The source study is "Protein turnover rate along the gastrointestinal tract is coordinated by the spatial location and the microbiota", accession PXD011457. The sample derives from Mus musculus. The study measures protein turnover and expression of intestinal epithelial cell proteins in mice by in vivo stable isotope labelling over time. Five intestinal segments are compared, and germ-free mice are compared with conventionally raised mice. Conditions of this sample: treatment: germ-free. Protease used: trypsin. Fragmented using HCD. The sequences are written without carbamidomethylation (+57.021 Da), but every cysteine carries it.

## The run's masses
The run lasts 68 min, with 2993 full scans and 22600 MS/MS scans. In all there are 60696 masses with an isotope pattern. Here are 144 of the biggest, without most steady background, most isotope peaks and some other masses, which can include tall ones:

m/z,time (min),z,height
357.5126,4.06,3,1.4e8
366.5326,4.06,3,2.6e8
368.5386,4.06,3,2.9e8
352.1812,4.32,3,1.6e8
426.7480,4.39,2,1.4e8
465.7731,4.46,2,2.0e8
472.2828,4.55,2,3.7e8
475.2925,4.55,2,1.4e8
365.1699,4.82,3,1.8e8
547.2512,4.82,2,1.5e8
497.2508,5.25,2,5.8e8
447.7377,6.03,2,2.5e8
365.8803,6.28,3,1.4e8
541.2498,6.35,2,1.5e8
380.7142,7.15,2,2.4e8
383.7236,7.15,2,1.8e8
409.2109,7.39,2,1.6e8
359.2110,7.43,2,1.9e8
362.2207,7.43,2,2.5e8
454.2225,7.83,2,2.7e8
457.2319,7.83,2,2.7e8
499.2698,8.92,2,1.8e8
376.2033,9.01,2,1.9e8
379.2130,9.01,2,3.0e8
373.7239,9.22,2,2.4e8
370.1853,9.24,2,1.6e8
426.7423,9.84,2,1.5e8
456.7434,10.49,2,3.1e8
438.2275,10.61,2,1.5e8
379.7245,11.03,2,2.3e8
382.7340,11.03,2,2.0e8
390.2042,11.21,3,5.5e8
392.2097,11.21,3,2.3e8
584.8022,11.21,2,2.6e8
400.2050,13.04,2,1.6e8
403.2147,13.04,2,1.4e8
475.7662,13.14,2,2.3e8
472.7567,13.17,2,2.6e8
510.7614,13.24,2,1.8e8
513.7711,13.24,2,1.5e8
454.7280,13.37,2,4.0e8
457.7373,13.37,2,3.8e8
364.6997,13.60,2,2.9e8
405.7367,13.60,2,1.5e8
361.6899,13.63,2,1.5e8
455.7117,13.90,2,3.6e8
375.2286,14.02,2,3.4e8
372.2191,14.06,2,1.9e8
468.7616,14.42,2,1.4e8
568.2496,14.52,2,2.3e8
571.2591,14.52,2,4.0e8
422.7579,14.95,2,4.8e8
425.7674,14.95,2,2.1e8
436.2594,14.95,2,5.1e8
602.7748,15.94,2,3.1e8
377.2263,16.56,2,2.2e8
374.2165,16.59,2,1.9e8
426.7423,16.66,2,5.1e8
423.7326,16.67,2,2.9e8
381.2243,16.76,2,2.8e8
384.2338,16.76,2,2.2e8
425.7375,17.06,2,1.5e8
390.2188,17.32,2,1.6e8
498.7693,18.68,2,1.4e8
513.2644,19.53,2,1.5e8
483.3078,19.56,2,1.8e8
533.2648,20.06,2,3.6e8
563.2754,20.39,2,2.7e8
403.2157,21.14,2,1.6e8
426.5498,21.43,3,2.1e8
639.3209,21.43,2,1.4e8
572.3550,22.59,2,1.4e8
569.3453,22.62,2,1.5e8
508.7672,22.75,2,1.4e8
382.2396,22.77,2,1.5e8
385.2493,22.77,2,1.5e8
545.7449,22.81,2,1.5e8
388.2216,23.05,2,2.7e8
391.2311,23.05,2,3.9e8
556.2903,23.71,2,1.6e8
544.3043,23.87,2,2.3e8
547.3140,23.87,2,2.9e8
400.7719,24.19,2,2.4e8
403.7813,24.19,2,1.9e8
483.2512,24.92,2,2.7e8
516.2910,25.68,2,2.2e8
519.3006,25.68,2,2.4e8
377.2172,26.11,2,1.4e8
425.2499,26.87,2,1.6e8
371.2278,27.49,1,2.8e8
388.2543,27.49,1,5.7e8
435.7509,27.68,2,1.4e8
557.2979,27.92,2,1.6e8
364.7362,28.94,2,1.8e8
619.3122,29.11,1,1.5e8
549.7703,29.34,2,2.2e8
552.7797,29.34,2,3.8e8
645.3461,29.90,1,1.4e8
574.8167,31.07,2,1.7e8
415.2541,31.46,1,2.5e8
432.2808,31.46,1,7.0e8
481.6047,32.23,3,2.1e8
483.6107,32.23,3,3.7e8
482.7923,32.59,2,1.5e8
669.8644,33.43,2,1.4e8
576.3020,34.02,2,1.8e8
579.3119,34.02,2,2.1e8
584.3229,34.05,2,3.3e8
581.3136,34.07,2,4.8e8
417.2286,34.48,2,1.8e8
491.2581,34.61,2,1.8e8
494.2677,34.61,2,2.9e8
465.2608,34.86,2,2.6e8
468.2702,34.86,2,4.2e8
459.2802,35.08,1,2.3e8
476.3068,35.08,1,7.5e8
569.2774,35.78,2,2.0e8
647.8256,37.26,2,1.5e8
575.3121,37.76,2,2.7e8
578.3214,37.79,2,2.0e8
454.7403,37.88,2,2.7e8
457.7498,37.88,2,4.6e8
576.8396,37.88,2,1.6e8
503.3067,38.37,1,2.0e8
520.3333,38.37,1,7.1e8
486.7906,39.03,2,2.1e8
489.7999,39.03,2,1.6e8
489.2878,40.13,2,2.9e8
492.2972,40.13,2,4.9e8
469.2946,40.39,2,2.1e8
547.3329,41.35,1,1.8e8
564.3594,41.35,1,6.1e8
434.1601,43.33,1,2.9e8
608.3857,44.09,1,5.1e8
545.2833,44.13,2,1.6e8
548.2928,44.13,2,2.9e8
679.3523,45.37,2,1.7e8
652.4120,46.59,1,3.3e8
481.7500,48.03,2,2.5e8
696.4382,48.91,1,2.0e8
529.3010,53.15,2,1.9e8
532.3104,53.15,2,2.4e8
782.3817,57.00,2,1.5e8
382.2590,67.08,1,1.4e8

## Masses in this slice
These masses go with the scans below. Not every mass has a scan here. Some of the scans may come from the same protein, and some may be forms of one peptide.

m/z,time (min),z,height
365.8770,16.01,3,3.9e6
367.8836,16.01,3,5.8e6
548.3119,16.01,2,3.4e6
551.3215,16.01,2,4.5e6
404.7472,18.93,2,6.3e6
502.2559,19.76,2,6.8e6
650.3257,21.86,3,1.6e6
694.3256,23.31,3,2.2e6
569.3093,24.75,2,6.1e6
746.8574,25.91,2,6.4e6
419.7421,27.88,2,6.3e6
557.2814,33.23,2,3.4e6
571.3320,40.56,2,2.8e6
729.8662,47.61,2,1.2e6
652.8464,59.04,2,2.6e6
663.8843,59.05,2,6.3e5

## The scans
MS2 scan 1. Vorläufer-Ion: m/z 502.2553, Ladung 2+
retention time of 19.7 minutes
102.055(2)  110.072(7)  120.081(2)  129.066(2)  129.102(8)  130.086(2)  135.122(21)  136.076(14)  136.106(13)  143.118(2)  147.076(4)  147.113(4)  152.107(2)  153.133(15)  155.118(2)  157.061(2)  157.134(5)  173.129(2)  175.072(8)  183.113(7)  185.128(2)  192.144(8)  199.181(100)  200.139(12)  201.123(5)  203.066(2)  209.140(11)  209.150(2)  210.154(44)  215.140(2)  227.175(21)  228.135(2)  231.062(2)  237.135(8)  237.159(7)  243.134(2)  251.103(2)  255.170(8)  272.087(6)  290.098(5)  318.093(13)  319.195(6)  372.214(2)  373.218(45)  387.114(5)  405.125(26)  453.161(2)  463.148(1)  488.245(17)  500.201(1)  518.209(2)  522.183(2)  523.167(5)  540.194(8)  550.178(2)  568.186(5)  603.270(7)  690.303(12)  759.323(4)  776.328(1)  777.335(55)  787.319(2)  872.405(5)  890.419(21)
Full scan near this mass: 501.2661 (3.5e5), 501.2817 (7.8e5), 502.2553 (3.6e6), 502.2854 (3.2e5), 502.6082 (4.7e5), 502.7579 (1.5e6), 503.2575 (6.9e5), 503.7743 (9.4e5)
Candidate: ILSSDDYGK[Label:13C(6)]
Conf.: 99%
What each peak is:
102.055(2)[?]  110.072(7)[?]  120.081(2)[?]  129.066(2)[?]  129.102(8)[?]  130.086(2)[?]  135.122(21)[y1-H2O]  136.076(14)[immonium Y]  136.106(13)[y1-NH3]  143.118(2)[?]  147.076(4)[SS-CO internal]  147.113(4)[?]  152.107(2)[?]  153.133(15)[y1]  155.118(2)[?]  157.061(2)[SS-H2O internal]  157.134(5)[?]  173.129(2)[LS-CO internal]  175.072(8)[SS internal]  183.113(7)[LS-H2O internal]  185.128(2)[?]  192.144(8)[y2-H2O]  199.181(100)[a2]  200.139(12)[?]  201.123(5)[LS internal]  203.066(2)[SD internal]  209.140(11)[?]  209.150(2)[?]  210.154(44)[y2]  215.140(2)[?]  227.175(21)[b2]  228.135(2)[?]  231.062(2)[DD internal]  237.135(8)[?]  237.159(7)[?]  243.134(2)[?]  251.103(2)[?]  255.170(8)[?]  272.087(6)[SSD-H2O internal]  290.098(5)[SSD internal]  318.093(13)[SDD internal]  319.195(6)[?]  372.214(2)[?]  373.218(45)[y3]  387.114(5)[?]  405.125(26)[SSDD internal]  453.161(2)[?]  463.148(1)[?]  488.245(17)[y4]  500.201(1)[?]  518.209(2)[?]  522.183(2)[?]  523.167(5)[?]  540.194(8)[?]  550.178(2)[?]  568.186(5)[?]  603.270(7)[y5]  690.303(12)[y6]  759.323(4)[y7-H2O]  776.328(1)[?]  777.335(55)[y7]  787.319(2)[?]  872.405(5)[y8-H2O]  890.419(21)[y8]

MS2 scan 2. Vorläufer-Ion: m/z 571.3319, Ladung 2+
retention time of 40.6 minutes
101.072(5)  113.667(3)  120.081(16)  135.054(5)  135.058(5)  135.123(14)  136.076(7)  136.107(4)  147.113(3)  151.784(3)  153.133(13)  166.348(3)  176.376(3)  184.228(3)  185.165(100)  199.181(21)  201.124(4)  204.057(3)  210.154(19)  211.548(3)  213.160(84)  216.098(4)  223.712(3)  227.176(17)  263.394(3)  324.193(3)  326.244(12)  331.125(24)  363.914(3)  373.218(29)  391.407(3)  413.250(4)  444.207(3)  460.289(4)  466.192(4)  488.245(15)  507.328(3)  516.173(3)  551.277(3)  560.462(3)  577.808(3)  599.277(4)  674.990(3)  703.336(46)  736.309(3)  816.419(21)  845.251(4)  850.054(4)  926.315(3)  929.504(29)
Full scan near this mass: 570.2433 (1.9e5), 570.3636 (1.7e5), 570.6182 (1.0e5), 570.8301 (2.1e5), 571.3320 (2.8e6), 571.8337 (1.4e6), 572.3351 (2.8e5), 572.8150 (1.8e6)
Candidate: VLLLSQDYGK[Label:13C(6)]
Conf.: 99%
What each peak is:
101.072(5)[immonium Q]  113.667(3)[?]  120.081(16)[?]  135.054(5)[?]  135.058(5)[?]  135.123(14)[y1-H2O]  136.076(7)[immonium Y]  136.107(4)[y1-NH3]  147.113(3)[?]  151.784(3)[?]  153.133(13)[y1]  166.348(3)[?]  176.376(3)[?]  184.228(3)[?]  185.165(100)[a2]  199.181(21)[LL-CO internal]  201.124(4)[LS internal]  204.057(3)[?]  210.154(19)[y2]  211.548(3)[?]  213.160(84)[b2]  216.098(4)[SQ internal]  223.712(3)[?]  227.176(17)[LL internal]  263.394(3)[?]  324.193(3)[?]  326.244(12)[b3]  331.125(24)[SQD internal]  363.914(3)[?]  373.218(29)[y3]  391.407(3)[?]  413.250(4)[?]  444.207(3)[LSQD internal]  460.289(4)[?]  466.192(4)[?]  488.245(15)[y4]  507.328(3)[?]  516.173(3)[?]  551.277(3)[?]  560.462(3)[?]  577.808(3)[?]  599.277(4)[y5-NH3]  674.990(3)[?]  703.336(46)[y6]  736.309(3)[?]  816.419(21)[y7]  845.251(4)[?]  850.054(4)[?]  926.315(3)[?]  929.504(29)[y8]

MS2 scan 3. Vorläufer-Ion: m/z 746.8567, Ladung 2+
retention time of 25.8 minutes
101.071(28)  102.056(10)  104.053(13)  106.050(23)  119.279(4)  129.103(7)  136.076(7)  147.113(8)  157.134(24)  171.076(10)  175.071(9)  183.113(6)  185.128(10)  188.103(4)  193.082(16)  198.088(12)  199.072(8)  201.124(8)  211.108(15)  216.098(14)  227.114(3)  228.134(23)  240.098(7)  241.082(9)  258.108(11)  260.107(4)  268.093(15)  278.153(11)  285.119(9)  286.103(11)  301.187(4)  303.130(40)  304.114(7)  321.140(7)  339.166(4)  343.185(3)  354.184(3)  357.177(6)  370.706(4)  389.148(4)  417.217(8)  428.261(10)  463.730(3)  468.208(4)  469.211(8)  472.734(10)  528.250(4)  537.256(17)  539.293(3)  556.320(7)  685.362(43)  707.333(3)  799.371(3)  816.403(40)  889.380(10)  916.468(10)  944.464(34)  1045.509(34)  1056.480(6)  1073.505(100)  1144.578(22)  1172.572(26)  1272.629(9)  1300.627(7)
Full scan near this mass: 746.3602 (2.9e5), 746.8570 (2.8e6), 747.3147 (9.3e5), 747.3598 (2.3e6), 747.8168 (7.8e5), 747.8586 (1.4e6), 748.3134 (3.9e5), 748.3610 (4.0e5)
Candidate: ALSRQEMQEVQSS
Conf.: 99%
What each peak is:
101.071(28)[immonium Q]  102.056(10)[immonium E]  104.053(13)[immonium M]  106.050(23)[y1]  119.279(4)[?]  129.103(7)[?]  136.076(7)[?]  147.113(8)[?]  157.134(24)[a2]  171.076(10)[?]  175.071(9)[y2-H2O]  183.113(6)[LS-H2O internal]  185.128(10)[b2]  188.103(4)[QS-CO internal]  193.082(16)[y2]  198.088(12)[QS-H2O internal]  199.072(8)[?]  201.124(8)[LS internal]  211.108(15)[?]  216.098(14)[QS internal]  227.114(3)[?]  228.134(23)[VQ internal]  240.098(7)[QE-H2O internal]  241.082(9)[?]  258.108(11)[QE internal]  260.107(4)[MQ internal]  268.093(15)[?]  278.153(11)[?]  285.119(9)[?]  286.103(11)[?]  301.187(4)[?]  303.130(40)[y3-H2O]  304.114(7)[y3-NH3]  321.140(7)[y3]  339.166(4)[QEV-H2O internal]  343.185(3)[b6^2]  354.184(3)[?]  357.177(6)[QEV internal]  370.706(4)[?]  389.148(4)[QEM internal]  417.217(8)[?]  428.261(10)[b4]  463.730(3)[b8-H2O^2]  468.208(4)[?]  469.211(8)[?]  472.734(10)[b8^2]  528.250(4)[b9-H2O^2]  537.256(17)[b9^2]  539.293(3)[b5-NH3]  556.320(7)[b5]  685.362(43)[b6]  707.333(3)[?]  799.371(3)[b7-NH3]  816.403(40)[b7]  889.380(10)[?]  916.468(10)[a8]  944.464(34)[b8]  1045.509(34)[a9]  1056.480(6)[b9-NH3]  1073.505(100)[b9]  1144.578(22)[a10]  1172.572(26)[b10]  1272.629(9)[a11]  1300.627(7)[b11]

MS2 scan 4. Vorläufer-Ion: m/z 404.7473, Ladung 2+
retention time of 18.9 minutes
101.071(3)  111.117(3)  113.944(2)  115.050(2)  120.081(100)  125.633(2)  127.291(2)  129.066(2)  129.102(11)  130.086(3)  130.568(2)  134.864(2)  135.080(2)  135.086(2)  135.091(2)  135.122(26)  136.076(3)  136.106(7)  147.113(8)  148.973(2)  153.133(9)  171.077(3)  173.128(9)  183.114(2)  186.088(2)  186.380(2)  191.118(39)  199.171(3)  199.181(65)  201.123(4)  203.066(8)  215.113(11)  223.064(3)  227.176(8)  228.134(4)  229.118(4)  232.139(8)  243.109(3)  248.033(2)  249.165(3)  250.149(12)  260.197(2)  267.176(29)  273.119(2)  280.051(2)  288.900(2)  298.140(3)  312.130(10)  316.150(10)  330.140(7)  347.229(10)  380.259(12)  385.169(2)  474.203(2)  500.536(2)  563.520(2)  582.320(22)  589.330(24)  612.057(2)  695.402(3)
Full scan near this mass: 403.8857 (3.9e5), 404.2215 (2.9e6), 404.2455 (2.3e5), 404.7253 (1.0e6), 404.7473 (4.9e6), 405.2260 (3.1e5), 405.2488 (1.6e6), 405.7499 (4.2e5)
Candidate: LISDINK[Label:13C(6)]
Conf.: 98%
What each peak is:
101.071(3)[?]  111.117(3)[?]  113.944(2)[?]  115.050(2)[?]  120.081(100)[?]  125.633(2)[?]  127.291(2)[?]  129.066(2)[?]  129.102(11)[?]  130.086(3)[?]  130.568(2)[?]  134.864(2)[?]  135.080(2)[?]  135.086(2)[?]  135.091(2)[?]  135.122(26)[y1-H2O]  136.076(3)[?]  136.106(7)[y1-NH3]  147.113(8)[?]  148.973(2)[?]  153.133(9)[y1]  171.077(3)[?]  173.128(9)[?]  183.114(2)[?]  186.088(2)[?]  186.380(2)[?]  191.118(39)[?]  199.171(3)[?]  199.181(65)[a2]  201.123(4)[?]  203.066(8)[?]  215.113(11)[?]  223.064(3)[?]  227.176(8)[b2]  228.134(4)[?]  229.118(4)[?]  232.139(8)[?]  243.109(3)[?]  248.033(2)[?]  249.165(3)[y2-H2O]  250.149(12)[y2-NH3]  260.197(2)[?]  267.176(29)[y2]  273.119(2)[?]  280.051(2)[?]  288.900(2)[?]  298.140(3)[ISD-H2O internal]  312.130(10)[?]  316.150(10)[ISD internal]  330.140(7)[?]  347.229(10)[?]  380.259(12)[y3]  385.169(2)[?]  474.203(2)[?]  500.536(2)[?]  563.520(2)[?]  582.320(22)[y5]  589.330(24)[?]  612.057(2)[?]  695.402(3)[y6]

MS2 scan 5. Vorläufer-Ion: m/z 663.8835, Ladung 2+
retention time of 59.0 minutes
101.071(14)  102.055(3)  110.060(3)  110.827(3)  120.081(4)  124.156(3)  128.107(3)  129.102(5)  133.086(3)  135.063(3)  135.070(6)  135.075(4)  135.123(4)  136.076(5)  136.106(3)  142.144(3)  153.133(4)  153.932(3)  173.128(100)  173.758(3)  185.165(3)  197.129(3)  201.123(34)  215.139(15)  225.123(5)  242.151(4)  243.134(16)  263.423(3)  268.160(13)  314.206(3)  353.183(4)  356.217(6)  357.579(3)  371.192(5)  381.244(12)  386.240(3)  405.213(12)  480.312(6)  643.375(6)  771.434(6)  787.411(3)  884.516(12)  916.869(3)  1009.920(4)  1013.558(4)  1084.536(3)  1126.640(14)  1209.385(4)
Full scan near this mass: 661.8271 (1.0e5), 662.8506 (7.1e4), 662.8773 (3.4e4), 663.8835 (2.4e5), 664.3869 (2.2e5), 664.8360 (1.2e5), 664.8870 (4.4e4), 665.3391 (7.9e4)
Candidate: TVLELQYVLDK[Label:13C(6)]
Conf.: 99%
What each peak is:
101.071(14)[immonium Q]  102.055(3)[immonium E]  110.060(3)[?]  110.827(3)[?]  120.081(4)[?]  124.156(3)[?]  128.107(3)[?]  129.102(5)[?]  133.086(3)[?]  135.063(3)[?]  135.070(6)[?]  135.075(4)[?]  135.123(4)[y1-H2O]  136.076(5)[immonium Y]  136.106(3)[y1-NH3]  142.144(3)[?]  153.133(4)[y1]  153.932(3)[?]  173.128(100)[a2]  173.758(3)[?]  185.165(3)[?]  197.129(3)[?]  201.123(34)[b2]  215.139(15)[LE-CO internal]  225.123(5)[LE-H2O internal]  242.151(4)[LQ internal]  243.134(16)[LE internal]  263.423(3)[?]  268.160(13)[y2]  314.206(3)[b3]  353.183(4)[ELQ-H2O internal]  356.217(6)[LEL internal]  357.579(3)[?]  371.192(5)[ELQ internal]  381.244(12)[y3]  386.240(3)[?]  405.213(12)[LQY internal]  480.312(6)[y4]  643.375(6)[y5]  771.434(6)[y6]  787.411(3)[?]  884.516(12)[y7]  916.869(3)[?]  1009.920(4)[?]  1013.558(4)[y8]  1084.536(3)[?]  1126.640(14)[y9]  1209.385(4)[?]

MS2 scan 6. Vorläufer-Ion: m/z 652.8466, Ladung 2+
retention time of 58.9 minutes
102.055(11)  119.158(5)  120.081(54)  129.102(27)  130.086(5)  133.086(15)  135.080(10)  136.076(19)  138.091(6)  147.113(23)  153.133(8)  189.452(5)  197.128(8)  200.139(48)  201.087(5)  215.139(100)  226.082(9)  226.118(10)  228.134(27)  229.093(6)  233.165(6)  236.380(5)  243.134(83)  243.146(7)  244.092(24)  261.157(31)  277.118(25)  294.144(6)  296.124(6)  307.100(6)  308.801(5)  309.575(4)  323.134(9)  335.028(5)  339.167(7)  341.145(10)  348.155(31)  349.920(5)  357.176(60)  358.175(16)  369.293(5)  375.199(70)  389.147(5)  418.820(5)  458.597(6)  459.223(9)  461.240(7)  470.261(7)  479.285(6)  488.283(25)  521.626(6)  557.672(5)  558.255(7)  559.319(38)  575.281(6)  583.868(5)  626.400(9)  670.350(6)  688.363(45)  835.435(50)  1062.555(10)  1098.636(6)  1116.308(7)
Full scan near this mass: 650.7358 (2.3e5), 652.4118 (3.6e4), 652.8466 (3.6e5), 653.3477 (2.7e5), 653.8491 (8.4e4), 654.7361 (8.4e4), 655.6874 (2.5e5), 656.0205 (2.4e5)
Candidate: EINLM[Oxidation]LSTYAK[Label:13C(6)]
Conf.: 60%
Competing matches: QVIEDFIAQNK (prob. 5%)
Different peptides fit this precursor.
What each peak is (first sequence):
102.055(11)[a1]  119.158(5)[?]  120.081(54)[?]  129.102(27)[?]  130.086(5)[?]  133.086(15)[?]  135.080(10)[?]  136.076(19)[immonium Y]  138.091(6)[?]  147.113(23)[?]  153.133(8)[y1]  189.452(5)[?]  197.128(8)[?]  200.139(48)[?]  201.087(5)[?]  215.139(100)[a2]  226.082(9)[?]  226.118(10)[?]  228.134(27)[?]  229.093(6)[?]  233.165(6)[?]  236.380(5)[?]  243.134(83)[b2]  243.146(7)[?]  244.092(24)[?]  261.157(31)[?]  277.118(25)[?]  294.144(6)[?]  296.124(6)[?]  307.100(6)[?]  308.801(5)[?]  309.575(4)[?]  323.134(9)[?]  335.028(5)[?]  339.167(7)[b3-H2O]  341.145(10)[?]  348.155(31)[?]  349.920(5)[?]  357.176(60)[b3]  358.175(16)[?]  369.293(5)[?]  375.199(70)[?]  389.147(5)[?]  418.820(5)[?]  458.597(6)[?]  459.223(9)[?]  461.240(7)[LM[Oxidation]LS internal]  470.261(7)[b4]  479.285(6)[?]  488.283(25)[y4]  521.626(6)[?]  557.672(5)[?]  558.255(7)[?]  559.319(38)[?]  575.281(6)[?]  583.868(5)[?]  626.400(9)[?]  670.350(6)[?]  688.363(45)[?]  835.435(50)[y7]  1062.555(10)[y9]  1098.636(6)[?]  1116.308(7)[?]

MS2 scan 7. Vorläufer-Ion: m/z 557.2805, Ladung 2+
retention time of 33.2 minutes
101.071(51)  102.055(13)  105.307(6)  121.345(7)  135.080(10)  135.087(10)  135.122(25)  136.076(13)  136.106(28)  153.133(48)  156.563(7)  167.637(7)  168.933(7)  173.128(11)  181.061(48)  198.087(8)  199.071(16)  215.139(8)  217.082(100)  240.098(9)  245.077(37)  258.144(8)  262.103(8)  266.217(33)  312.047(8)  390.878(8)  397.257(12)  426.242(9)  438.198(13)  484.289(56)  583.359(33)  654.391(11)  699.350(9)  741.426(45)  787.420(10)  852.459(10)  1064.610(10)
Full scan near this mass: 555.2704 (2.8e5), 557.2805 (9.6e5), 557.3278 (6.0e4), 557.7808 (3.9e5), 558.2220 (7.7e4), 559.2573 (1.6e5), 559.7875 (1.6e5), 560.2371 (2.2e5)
Candidate: DEQSAVSMLK[Label:13C(6)]
Conf.: 99%
What each peak is:
101.071(51)[immonium Q]  102.055(13)[immonium E]  105.307(6)[?]  121.345(7)[?]  135.080(10)[?]  135.087(10)[?]  135.122(25)[y1-H2O]  136.076(13)[?]  136.106(28)[y1-NH3]  153.133(48)[y1]  156.563(7)[?]  167.637(7)[?]  168.933(7)[?]  173.128(11)[?]  181.061(48)[?]  198.087(8)[?]  199.071(16)[?]  215.139(8)[?]  217.082(100)[a2]  240.098(9)[?]  245.077(37)[b2]  258.144(8)[SAV internal]  262.103(8)[?]  266.217(33)[y2]  312.047(8)[?]  390.878(8)[?]  397.257(12)[y3]  426.242(9)[y8-H2O^2]  438.198(13)[?]  484.289(56)[y4]  583.359(33)[y5]  654.391(11)[y6]  699.350(9)[?]  741.426(45)[y7]  787.420(10)[?]  852.459(10)[y8-NH3]  1064.610(10)[?]

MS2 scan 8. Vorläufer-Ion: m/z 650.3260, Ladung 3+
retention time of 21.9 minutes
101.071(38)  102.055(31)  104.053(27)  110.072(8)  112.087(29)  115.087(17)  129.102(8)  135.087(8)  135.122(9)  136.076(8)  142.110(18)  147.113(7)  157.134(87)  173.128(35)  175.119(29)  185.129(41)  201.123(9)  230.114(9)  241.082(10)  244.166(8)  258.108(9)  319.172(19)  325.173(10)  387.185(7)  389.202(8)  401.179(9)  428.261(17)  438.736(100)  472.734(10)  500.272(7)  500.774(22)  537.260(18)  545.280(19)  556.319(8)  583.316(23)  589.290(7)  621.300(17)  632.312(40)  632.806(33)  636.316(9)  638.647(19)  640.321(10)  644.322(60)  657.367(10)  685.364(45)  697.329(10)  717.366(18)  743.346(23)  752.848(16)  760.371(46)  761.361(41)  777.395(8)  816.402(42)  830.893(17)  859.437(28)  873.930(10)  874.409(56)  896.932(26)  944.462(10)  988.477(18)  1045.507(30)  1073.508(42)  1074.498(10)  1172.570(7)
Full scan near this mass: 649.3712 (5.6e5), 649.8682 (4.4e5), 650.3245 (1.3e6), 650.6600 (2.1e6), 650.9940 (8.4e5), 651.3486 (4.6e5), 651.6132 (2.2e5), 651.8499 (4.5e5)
Compared with scan 3, the neutral mass is about 456.26 Da heavier. The peaks in common include scan 3's b5, b6, b7, b8, b8^2, b9, b9^2 and b10. Moved by the same mass: scan 3's y3 to 777.395 (y7 here).
Candidate: ALSRQEMQEVQSSRSGR
Conf.: 99%
What each peak is:
101.071(38)[immonium Q]  102.055(31)[immonium E]  104.053(27)[immonium M]  110.072(8)[?]  112.087(29)[immonium R-NH3]  115.087(17)[?]  129.102(8)[?]  135.087(8)[?]  135.122(9)[?]  136.076(8)[?]  142.110(18)[?]  147.113(7)[?]  157.134(87)[a2]  173.128(35)[LS-CO internal]  175.119(29)[y1]  185.129(41)[b2]  201.123(9)[LS internal]  230.114(9)[QE-CO internal]  241.082(10)[?]  244.166(8)[a3]  258.108(9)[QE internal]  319.172(19)[y3]  325.173(10)[y6^2]  387.185(7)[?]  389.202(8)[y7^2]  401.179(9)[?]  428.261(17)[b4]  438.736(100)[y8^2]  472.734(10)[b8^2]  500.272(7)[?]  500.774(22)[?]  537.260(18)[b9^2]  545.280(19)[y5-NH3]  556.319(8)[b5]  583.316(23)[?]  589.290(7)[?]  621.300(17)[?]  632.312(40)[y6-NH3]  632.806(33)[y11^2]  636.316(9)[?]  638.647(19)[?]  640.321(10)[?]  644.322(60)[precursor-H2O^3]  657.367(10)[a6]  685.364(45)[b6]  697.329(10)[y12^2]  717.366(18)[?]  743.346(23)[?]  752.848(16)[y13-NH3^2]  760.371(46)[y7-NH3]  761.361(41)[y13^2]  777.395(8)[y7]  816.402(42)[b7]  830.893(17)[y14-NH3^2]  859.437(28)[y8-NH3]  873.930(10)[?]  874.409(56)[y15-NH3^2]  896.932(26)[?]  944.462(10)[b8]  988.477(18)[y9-NH3]  1045.507(30)[a9]  1073.508(42)[b9]  1074.498(10)[?]  1172.570(7)[b10]

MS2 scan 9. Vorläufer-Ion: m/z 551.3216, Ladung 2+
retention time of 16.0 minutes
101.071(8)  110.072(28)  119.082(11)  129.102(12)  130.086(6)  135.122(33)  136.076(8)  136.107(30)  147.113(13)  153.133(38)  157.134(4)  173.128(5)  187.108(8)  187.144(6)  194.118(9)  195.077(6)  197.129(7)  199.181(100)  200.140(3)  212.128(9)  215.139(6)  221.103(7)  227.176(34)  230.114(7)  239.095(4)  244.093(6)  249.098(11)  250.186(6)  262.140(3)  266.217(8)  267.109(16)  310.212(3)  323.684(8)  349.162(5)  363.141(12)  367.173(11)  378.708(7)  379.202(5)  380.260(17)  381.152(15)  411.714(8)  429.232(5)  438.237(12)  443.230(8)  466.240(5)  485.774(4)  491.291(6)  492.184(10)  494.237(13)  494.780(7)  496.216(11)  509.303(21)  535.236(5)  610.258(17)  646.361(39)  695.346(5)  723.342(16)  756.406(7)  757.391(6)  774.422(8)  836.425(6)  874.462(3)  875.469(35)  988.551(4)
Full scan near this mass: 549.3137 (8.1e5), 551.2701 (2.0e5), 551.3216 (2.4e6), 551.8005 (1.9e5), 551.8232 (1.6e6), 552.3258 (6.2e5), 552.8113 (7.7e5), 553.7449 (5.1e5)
Candidate: LLTQHENIK[Label:13C(6)]
Conf.: 99%
What each peak is:
101.071(8)[immonium Q]  110.072(28)[immonium H]  119.082(11)[?]  129.102(12)[?]  130.086(6)[?]  135.122(33)[y1-H2O]  136.076(8)[?]  136.107(30)[y1-NH3]  147.113(13)[?]  153.133(38)[y1]  157.134(4)[?]  173.128(5)[?]  187.108(8)[?]  187.144(6)[LT-CO internal]  194.118(9)[?]  195.077(6)[?]  197.129(7)[LT-H2O internal]  199.181(100)[a2]  200.140(3)[?]  212.128(9)[?]  215.139(6)[LT internal]  221.103(7)[?]  227.176(34)[b2]  230.114(7)[TQ internal]  239.095(4)[?]  244.093(6)[EN internal]  249.098(11)[HE-H2O internal]  250.186(6)[?]  262.140(3)[?]  266.217(8)[y2]  267.109(16)[HE internal]  310.212(3)[b3-H2O]  323.684(8)[y5^2]  349.162(5)[TQH-H2O internal]  363.141(12)[HEN-H2O internal]  367.173(11)[TQH internal]  378.708(7)[y6-H2O^2]  379.202(5)[y6-NH3^2]  380.260(17)[y3]  381.152(15)[HEN internal]  411.714(8)[?]  429.232(5)[y7-H2O^2]  438.237(12)[y7^2]  443.230(8)[?]  466.240(5)[?]  485.774(4)[y8-H2O^2]  491.291(6)[y4-H2O]  492.184(10)[?]  494.237(13)[HENI internal]  494.780(7)[y8^2]  496.216(11)[TQHE internal]  509.303(21)[y4]  535.236(5)[?]  610.258(17)[?]  646.361(39)[y5]  695.346(5)[?]  723.342(16)[?]  756.406(7)[y6-H2O]  757.391(6)[y6-NH3]  774.422(8)[y6]  836.425(6)[b7]  874.462(3)[?]  875.469(35)[y7]  988.551(4)[y8]

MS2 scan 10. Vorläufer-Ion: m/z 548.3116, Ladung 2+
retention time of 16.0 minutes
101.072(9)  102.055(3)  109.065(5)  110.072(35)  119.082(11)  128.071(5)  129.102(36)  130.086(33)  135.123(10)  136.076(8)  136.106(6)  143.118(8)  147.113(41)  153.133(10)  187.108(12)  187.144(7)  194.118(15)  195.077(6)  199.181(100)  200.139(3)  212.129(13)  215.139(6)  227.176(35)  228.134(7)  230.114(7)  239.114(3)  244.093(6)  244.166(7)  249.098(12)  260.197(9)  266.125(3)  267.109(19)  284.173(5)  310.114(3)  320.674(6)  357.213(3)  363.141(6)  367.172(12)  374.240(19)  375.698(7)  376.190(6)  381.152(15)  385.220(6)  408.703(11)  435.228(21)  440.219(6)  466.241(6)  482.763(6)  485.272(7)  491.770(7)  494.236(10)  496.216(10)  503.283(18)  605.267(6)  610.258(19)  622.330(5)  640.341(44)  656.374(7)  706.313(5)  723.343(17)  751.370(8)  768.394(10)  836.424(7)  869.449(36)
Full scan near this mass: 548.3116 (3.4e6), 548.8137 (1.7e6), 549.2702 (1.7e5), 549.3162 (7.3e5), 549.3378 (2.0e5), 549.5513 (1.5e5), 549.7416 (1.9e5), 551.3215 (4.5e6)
Against scan 9, this peptide measures about 6.02 Da lighter. Recurring here: scan 9's b2 and b7. Moved by the same mass: scan 9's y1 to 147.113, y2 to 260.197, y3 to 374.240, y4 to 503.283, y5 to 640.341.
Candidate: LLTQHENIK
Conf.: 99%
What each peak is:
101.072(9)[immonium Q]  102.055(3)[immonium E]  109.065(5)[?]  110.072(35)[immonium H]  119.082(11)[?]  128.071(5)[?]  129.102(36)[y1-H2O]  130.086(33)[y1-NH3]  135.123(10)[?]  136.076(8)[?]  136.106(6)[?]  143.118(8)[?]  147.113(41)[y1]  153.133(10)[?]  187.108(12)[?]  187.144(7)[LT-CO internal]  194.118(15)[?]  195.077(6)[?]  199.181(100)[a2]  200.139(3)[NI-CO internal]  212.129(13)[?]  215.139(6)[LT internal]  227.176(35)[b2]  228.134(7)[NI internal]  230.114(7)[TQ internal]  239.114(3)[HE-CO internal]  244.093(6)[EN internal]  244.166(7)[?]  249.098(12)[HE-H2O internal]  260.197(9)[y2]  266.125(3)[QH internal]  267.109(19)[HE internal]  284.173(5)[?]  310.114(3)[?]  320.674(6)[y5^2]  357.213(3)[y3-NH3]  363.141(6)[HEN-H2O internal]  367.172(12)[TQH internal]  374.240(19)[y3]  375.698(7)[y6-H2O^2]  376.190(6)[y6-NH3^2]  381.152(15)[HEN internal]  385.220(6)[?]  408.703(11)[?]  435.228(21)[y7^2]  440.219(6)[?]  466.241(6)[?]  482.763(6)[y8-H2O^2]  485.272(7)[y4-H2O]  491.770(7)[y8^2]  494.236(10)[HENI internal]  496.216(10)[TQHE internal]  503.283(18)[y4]  605.267(6)[?]  610.258(19)[?]  622.330(5)[y5-H2O]  640.341(44)[y5]  656.374(7)[?]  706.313(5)[?]  723.343(17)[?]  751.370(8)[y6-NH3]  768.394(10)[y6]  836.424(7)[b7]  869.449(36)[y7]

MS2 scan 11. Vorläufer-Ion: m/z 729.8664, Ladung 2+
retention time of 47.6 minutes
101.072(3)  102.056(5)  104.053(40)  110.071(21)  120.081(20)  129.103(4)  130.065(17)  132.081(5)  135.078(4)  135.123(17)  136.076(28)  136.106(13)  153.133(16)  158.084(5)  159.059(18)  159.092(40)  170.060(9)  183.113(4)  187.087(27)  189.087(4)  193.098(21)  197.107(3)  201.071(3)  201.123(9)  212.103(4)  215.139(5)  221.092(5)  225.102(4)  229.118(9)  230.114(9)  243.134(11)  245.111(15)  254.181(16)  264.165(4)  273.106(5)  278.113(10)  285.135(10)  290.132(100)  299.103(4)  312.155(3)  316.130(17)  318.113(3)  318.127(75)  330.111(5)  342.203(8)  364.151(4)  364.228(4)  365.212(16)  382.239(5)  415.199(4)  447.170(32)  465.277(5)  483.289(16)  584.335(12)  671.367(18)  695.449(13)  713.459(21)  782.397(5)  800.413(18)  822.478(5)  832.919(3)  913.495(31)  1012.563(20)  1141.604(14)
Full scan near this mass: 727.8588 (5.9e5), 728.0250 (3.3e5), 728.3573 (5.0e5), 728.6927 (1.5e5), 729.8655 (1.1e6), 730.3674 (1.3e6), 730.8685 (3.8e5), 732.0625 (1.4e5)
Candidate: MWEVLESTTQTK[Label:13C(6)]
Conf.: 99%
What each peak is:
101.072(3)[immonium Q]  102.056(5)[immonium E]  104.053(40)[immonium M]  110.071(21)[?]  120.081(20)[?]  129.103(4)[?]  130.065(17)[?]  132.081(5)[?]  135.078(4)[?]  135.123(17)[y1-H2O]  136.076(28)[?]  136.106(13)[y1-NH3]  153.133(16)[y1]  158.084(5)[?]  159.059(18)[?]  159.092(40)[immonium W]  170.060(9)[?]  183.113(4)[?]  187.087(27)[?]  189.087(4)[ST internal]  193.098(21)[?]  197.107(3)[?]  201.071(3)[?]  201.123(9)[EV-CO internal]  212.103(4)[TQ-H2O internal]  215.139(5)[LE-CO internal]  221.092(5)[?]  225.102(4)[?]  229.118(9)[EV internal]  230.114(9)[TQ internal]  243.134(11)[LE internal]  245.111(15)[?]  254.181(16)[y2]  264.165(4)[?]  273.106(5)[?]  278.113(10)[?]  285.135(10)[?]  290.132(100)[a2]  299.103(4)[?]  312.155(3)[?]  316.130(17)[WE internal]  318.113(3)[?]  318.127(75)[b2]  330.111(5)[?]  342.203(8)[EVL internal]  364.151(4)[?]  364.228(4)[y3-H2O]  365.212(16)[y3-NH3]  382.239(5)[y3]  415.199(4)[WEV internal]  447.170(32)[b3]  465.277(5)[y4-H2O]  483.289(16)[y4]  584.335(12)[y5]  671.367(18)[y6]  695.449(13)[?]  713.459(21)[?]  782.397(5)[y7-H2O]  800.413(18)[y7]  822.478(5)[?]  832.919(3)[?]  913.495(31)[y8]  1012.563(20)[y9]  1141.604(14)[y10]

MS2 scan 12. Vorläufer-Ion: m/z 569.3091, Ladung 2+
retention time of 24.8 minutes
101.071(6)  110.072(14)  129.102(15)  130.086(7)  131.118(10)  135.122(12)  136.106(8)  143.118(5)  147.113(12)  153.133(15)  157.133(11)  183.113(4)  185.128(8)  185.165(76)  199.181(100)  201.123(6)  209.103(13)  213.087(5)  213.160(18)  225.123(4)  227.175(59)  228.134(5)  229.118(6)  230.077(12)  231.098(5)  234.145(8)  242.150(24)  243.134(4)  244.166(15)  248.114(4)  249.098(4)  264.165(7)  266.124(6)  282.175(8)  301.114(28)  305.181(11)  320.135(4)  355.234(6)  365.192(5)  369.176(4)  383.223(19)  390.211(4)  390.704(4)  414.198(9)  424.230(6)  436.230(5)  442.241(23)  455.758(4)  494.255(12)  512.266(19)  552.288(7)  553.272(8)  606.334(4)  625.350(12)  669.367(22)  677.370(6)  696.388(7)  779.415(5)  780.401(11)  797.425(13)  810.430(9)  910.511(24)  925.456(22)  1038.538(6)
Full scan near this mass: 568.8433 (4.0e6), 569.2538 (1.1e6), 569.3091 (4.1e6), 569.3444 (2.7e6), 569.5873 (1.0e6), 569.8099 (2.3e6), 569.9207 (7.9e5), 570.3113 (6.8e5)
Candidate: VLDNAIETEK[Label:13C(6)]
Conf.: 99%
What each peak is:
101.071(6)[?]  110.072(14)[?]  129.102(15)[?]  130.086(7)[?]  131.118(10)[?]  135.122(12)[y1-H2O]  136.106(8)[y1-NH3]  143.118(5)[?]  147.113(12)[?]  153.133(15)[y1]  157.133(11)[?]  183.113(4)[?]  185.128(8)[?]  185.165(76)[a2]  199.181(100)[?]  201.123(6)[?]  209.103(13)[?]  213.087(5)[?]  213.160(18)[b2]  225.123(4)[?]  227.175(59)[?]  228.134(5)[?]  229.118(6)[?]  230.077(12)[?]  231.098(5)[?]  234.145(8)[?]  242.150(24)[?]  243.134(4)[?]  244.166(15)[?]  248.114(4)[?]  249.098(4)[?]  264.165(7)[y2-H2O]  266.124(6)[?]  282.175(8)[y2]  301.114(28)[DNA internal]  305.181(11)[?]  320.135(4)[?]  355.234(6)[?]  365.192(5)[?]  369.176(4)[?]  383.223(19)[y3]  390.211(4)[?]  390.704(4)[?]  414.198(9)[LDNA internal]  424.230(6)[?]  436.230(5)[?]  442.241(23)[?]  455.758(4)[?]  494.255(12)[y4-H2O]  512.266(19)[y4]  552.288(7)[?]  553.272(8)[?]  606.334(4)[?]  625.350(12)[y5]  669.367(22)[?]  677.370(6)[?]  696.388(7)[y6]  779.415(5)[?]  780.401(11)[?]  797.425(13)[?]  810.430(9)[y7]  910.511(24)[?]  925.456(22)[y8]  1038.538(6)[y9]

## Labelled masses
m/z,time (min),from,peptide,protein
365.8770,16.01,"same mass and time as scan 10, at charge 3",LLTQHENIK,Sptbn1
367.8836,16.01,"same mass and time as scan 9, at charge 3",LLTQHENIK[Label:13C(6)],Sptbn1
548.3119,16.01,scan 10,LLTQHENIK,Sptbn1
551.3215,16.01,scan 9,LLTQHENIK[Label:13C(6)],Sptbn1
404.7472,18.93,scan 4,LISDINK[Label:13C(6)],Sptbn1 (or a close relative)
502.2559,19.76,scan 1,ILSSDDYGK[Label:13C(6)],Sptbn1
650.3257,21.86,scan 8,ALSRQEMQEVQSSRSGR,Hnrnpa2b1
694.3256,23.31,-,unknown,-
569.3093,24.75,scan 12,VLDNAIETEK[Label:13C(6)],Sptbn1
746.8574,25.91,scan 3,ALSRQEMQEVQSS,Hnrnpa2b1
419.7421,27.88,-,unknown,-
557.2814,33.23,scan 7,DEQSAVSMLK[Label:13C(6)],Sptbn1
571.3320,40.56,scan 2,VLLLSQDYGK[Label:13C(6)],Sptbn1
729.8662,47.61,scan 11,MWEVLESTTQTK[Label:13C(6)],Sptbn1
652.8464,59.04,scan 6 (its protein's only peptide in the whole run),EINLM[Oxidation]LSTYAK[Label:13C(6)] (uncertain),"Tex12, if the peptide is right (rests on one peptide)"
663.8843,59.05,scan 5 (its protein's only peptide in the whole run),TVLELQYVLDK[Label:13C(6)],Caprin1 (rests on one peptide)

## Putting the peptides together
- Scans 1, 2, 4, 7, 9, 10, 11 and 12: 7 peptides of Spectrin beta chain, non-erythrocytic 1 (Sptbn1, Q62261). These scans cover residues 293-302, 388-394, 549-558, 660-668, 1100-1108, 1361-1372 and 1623-1632 of its 2363 residues. 1 of the peptides could also come from a close relative.
- Scans 3 and 8: 2 peptides of Heterogeneous nuclear ribonucleoproteins A2/B1 (Hnrnpa2b1, O88569). These scans cover residues 187-203 of its 353 residues.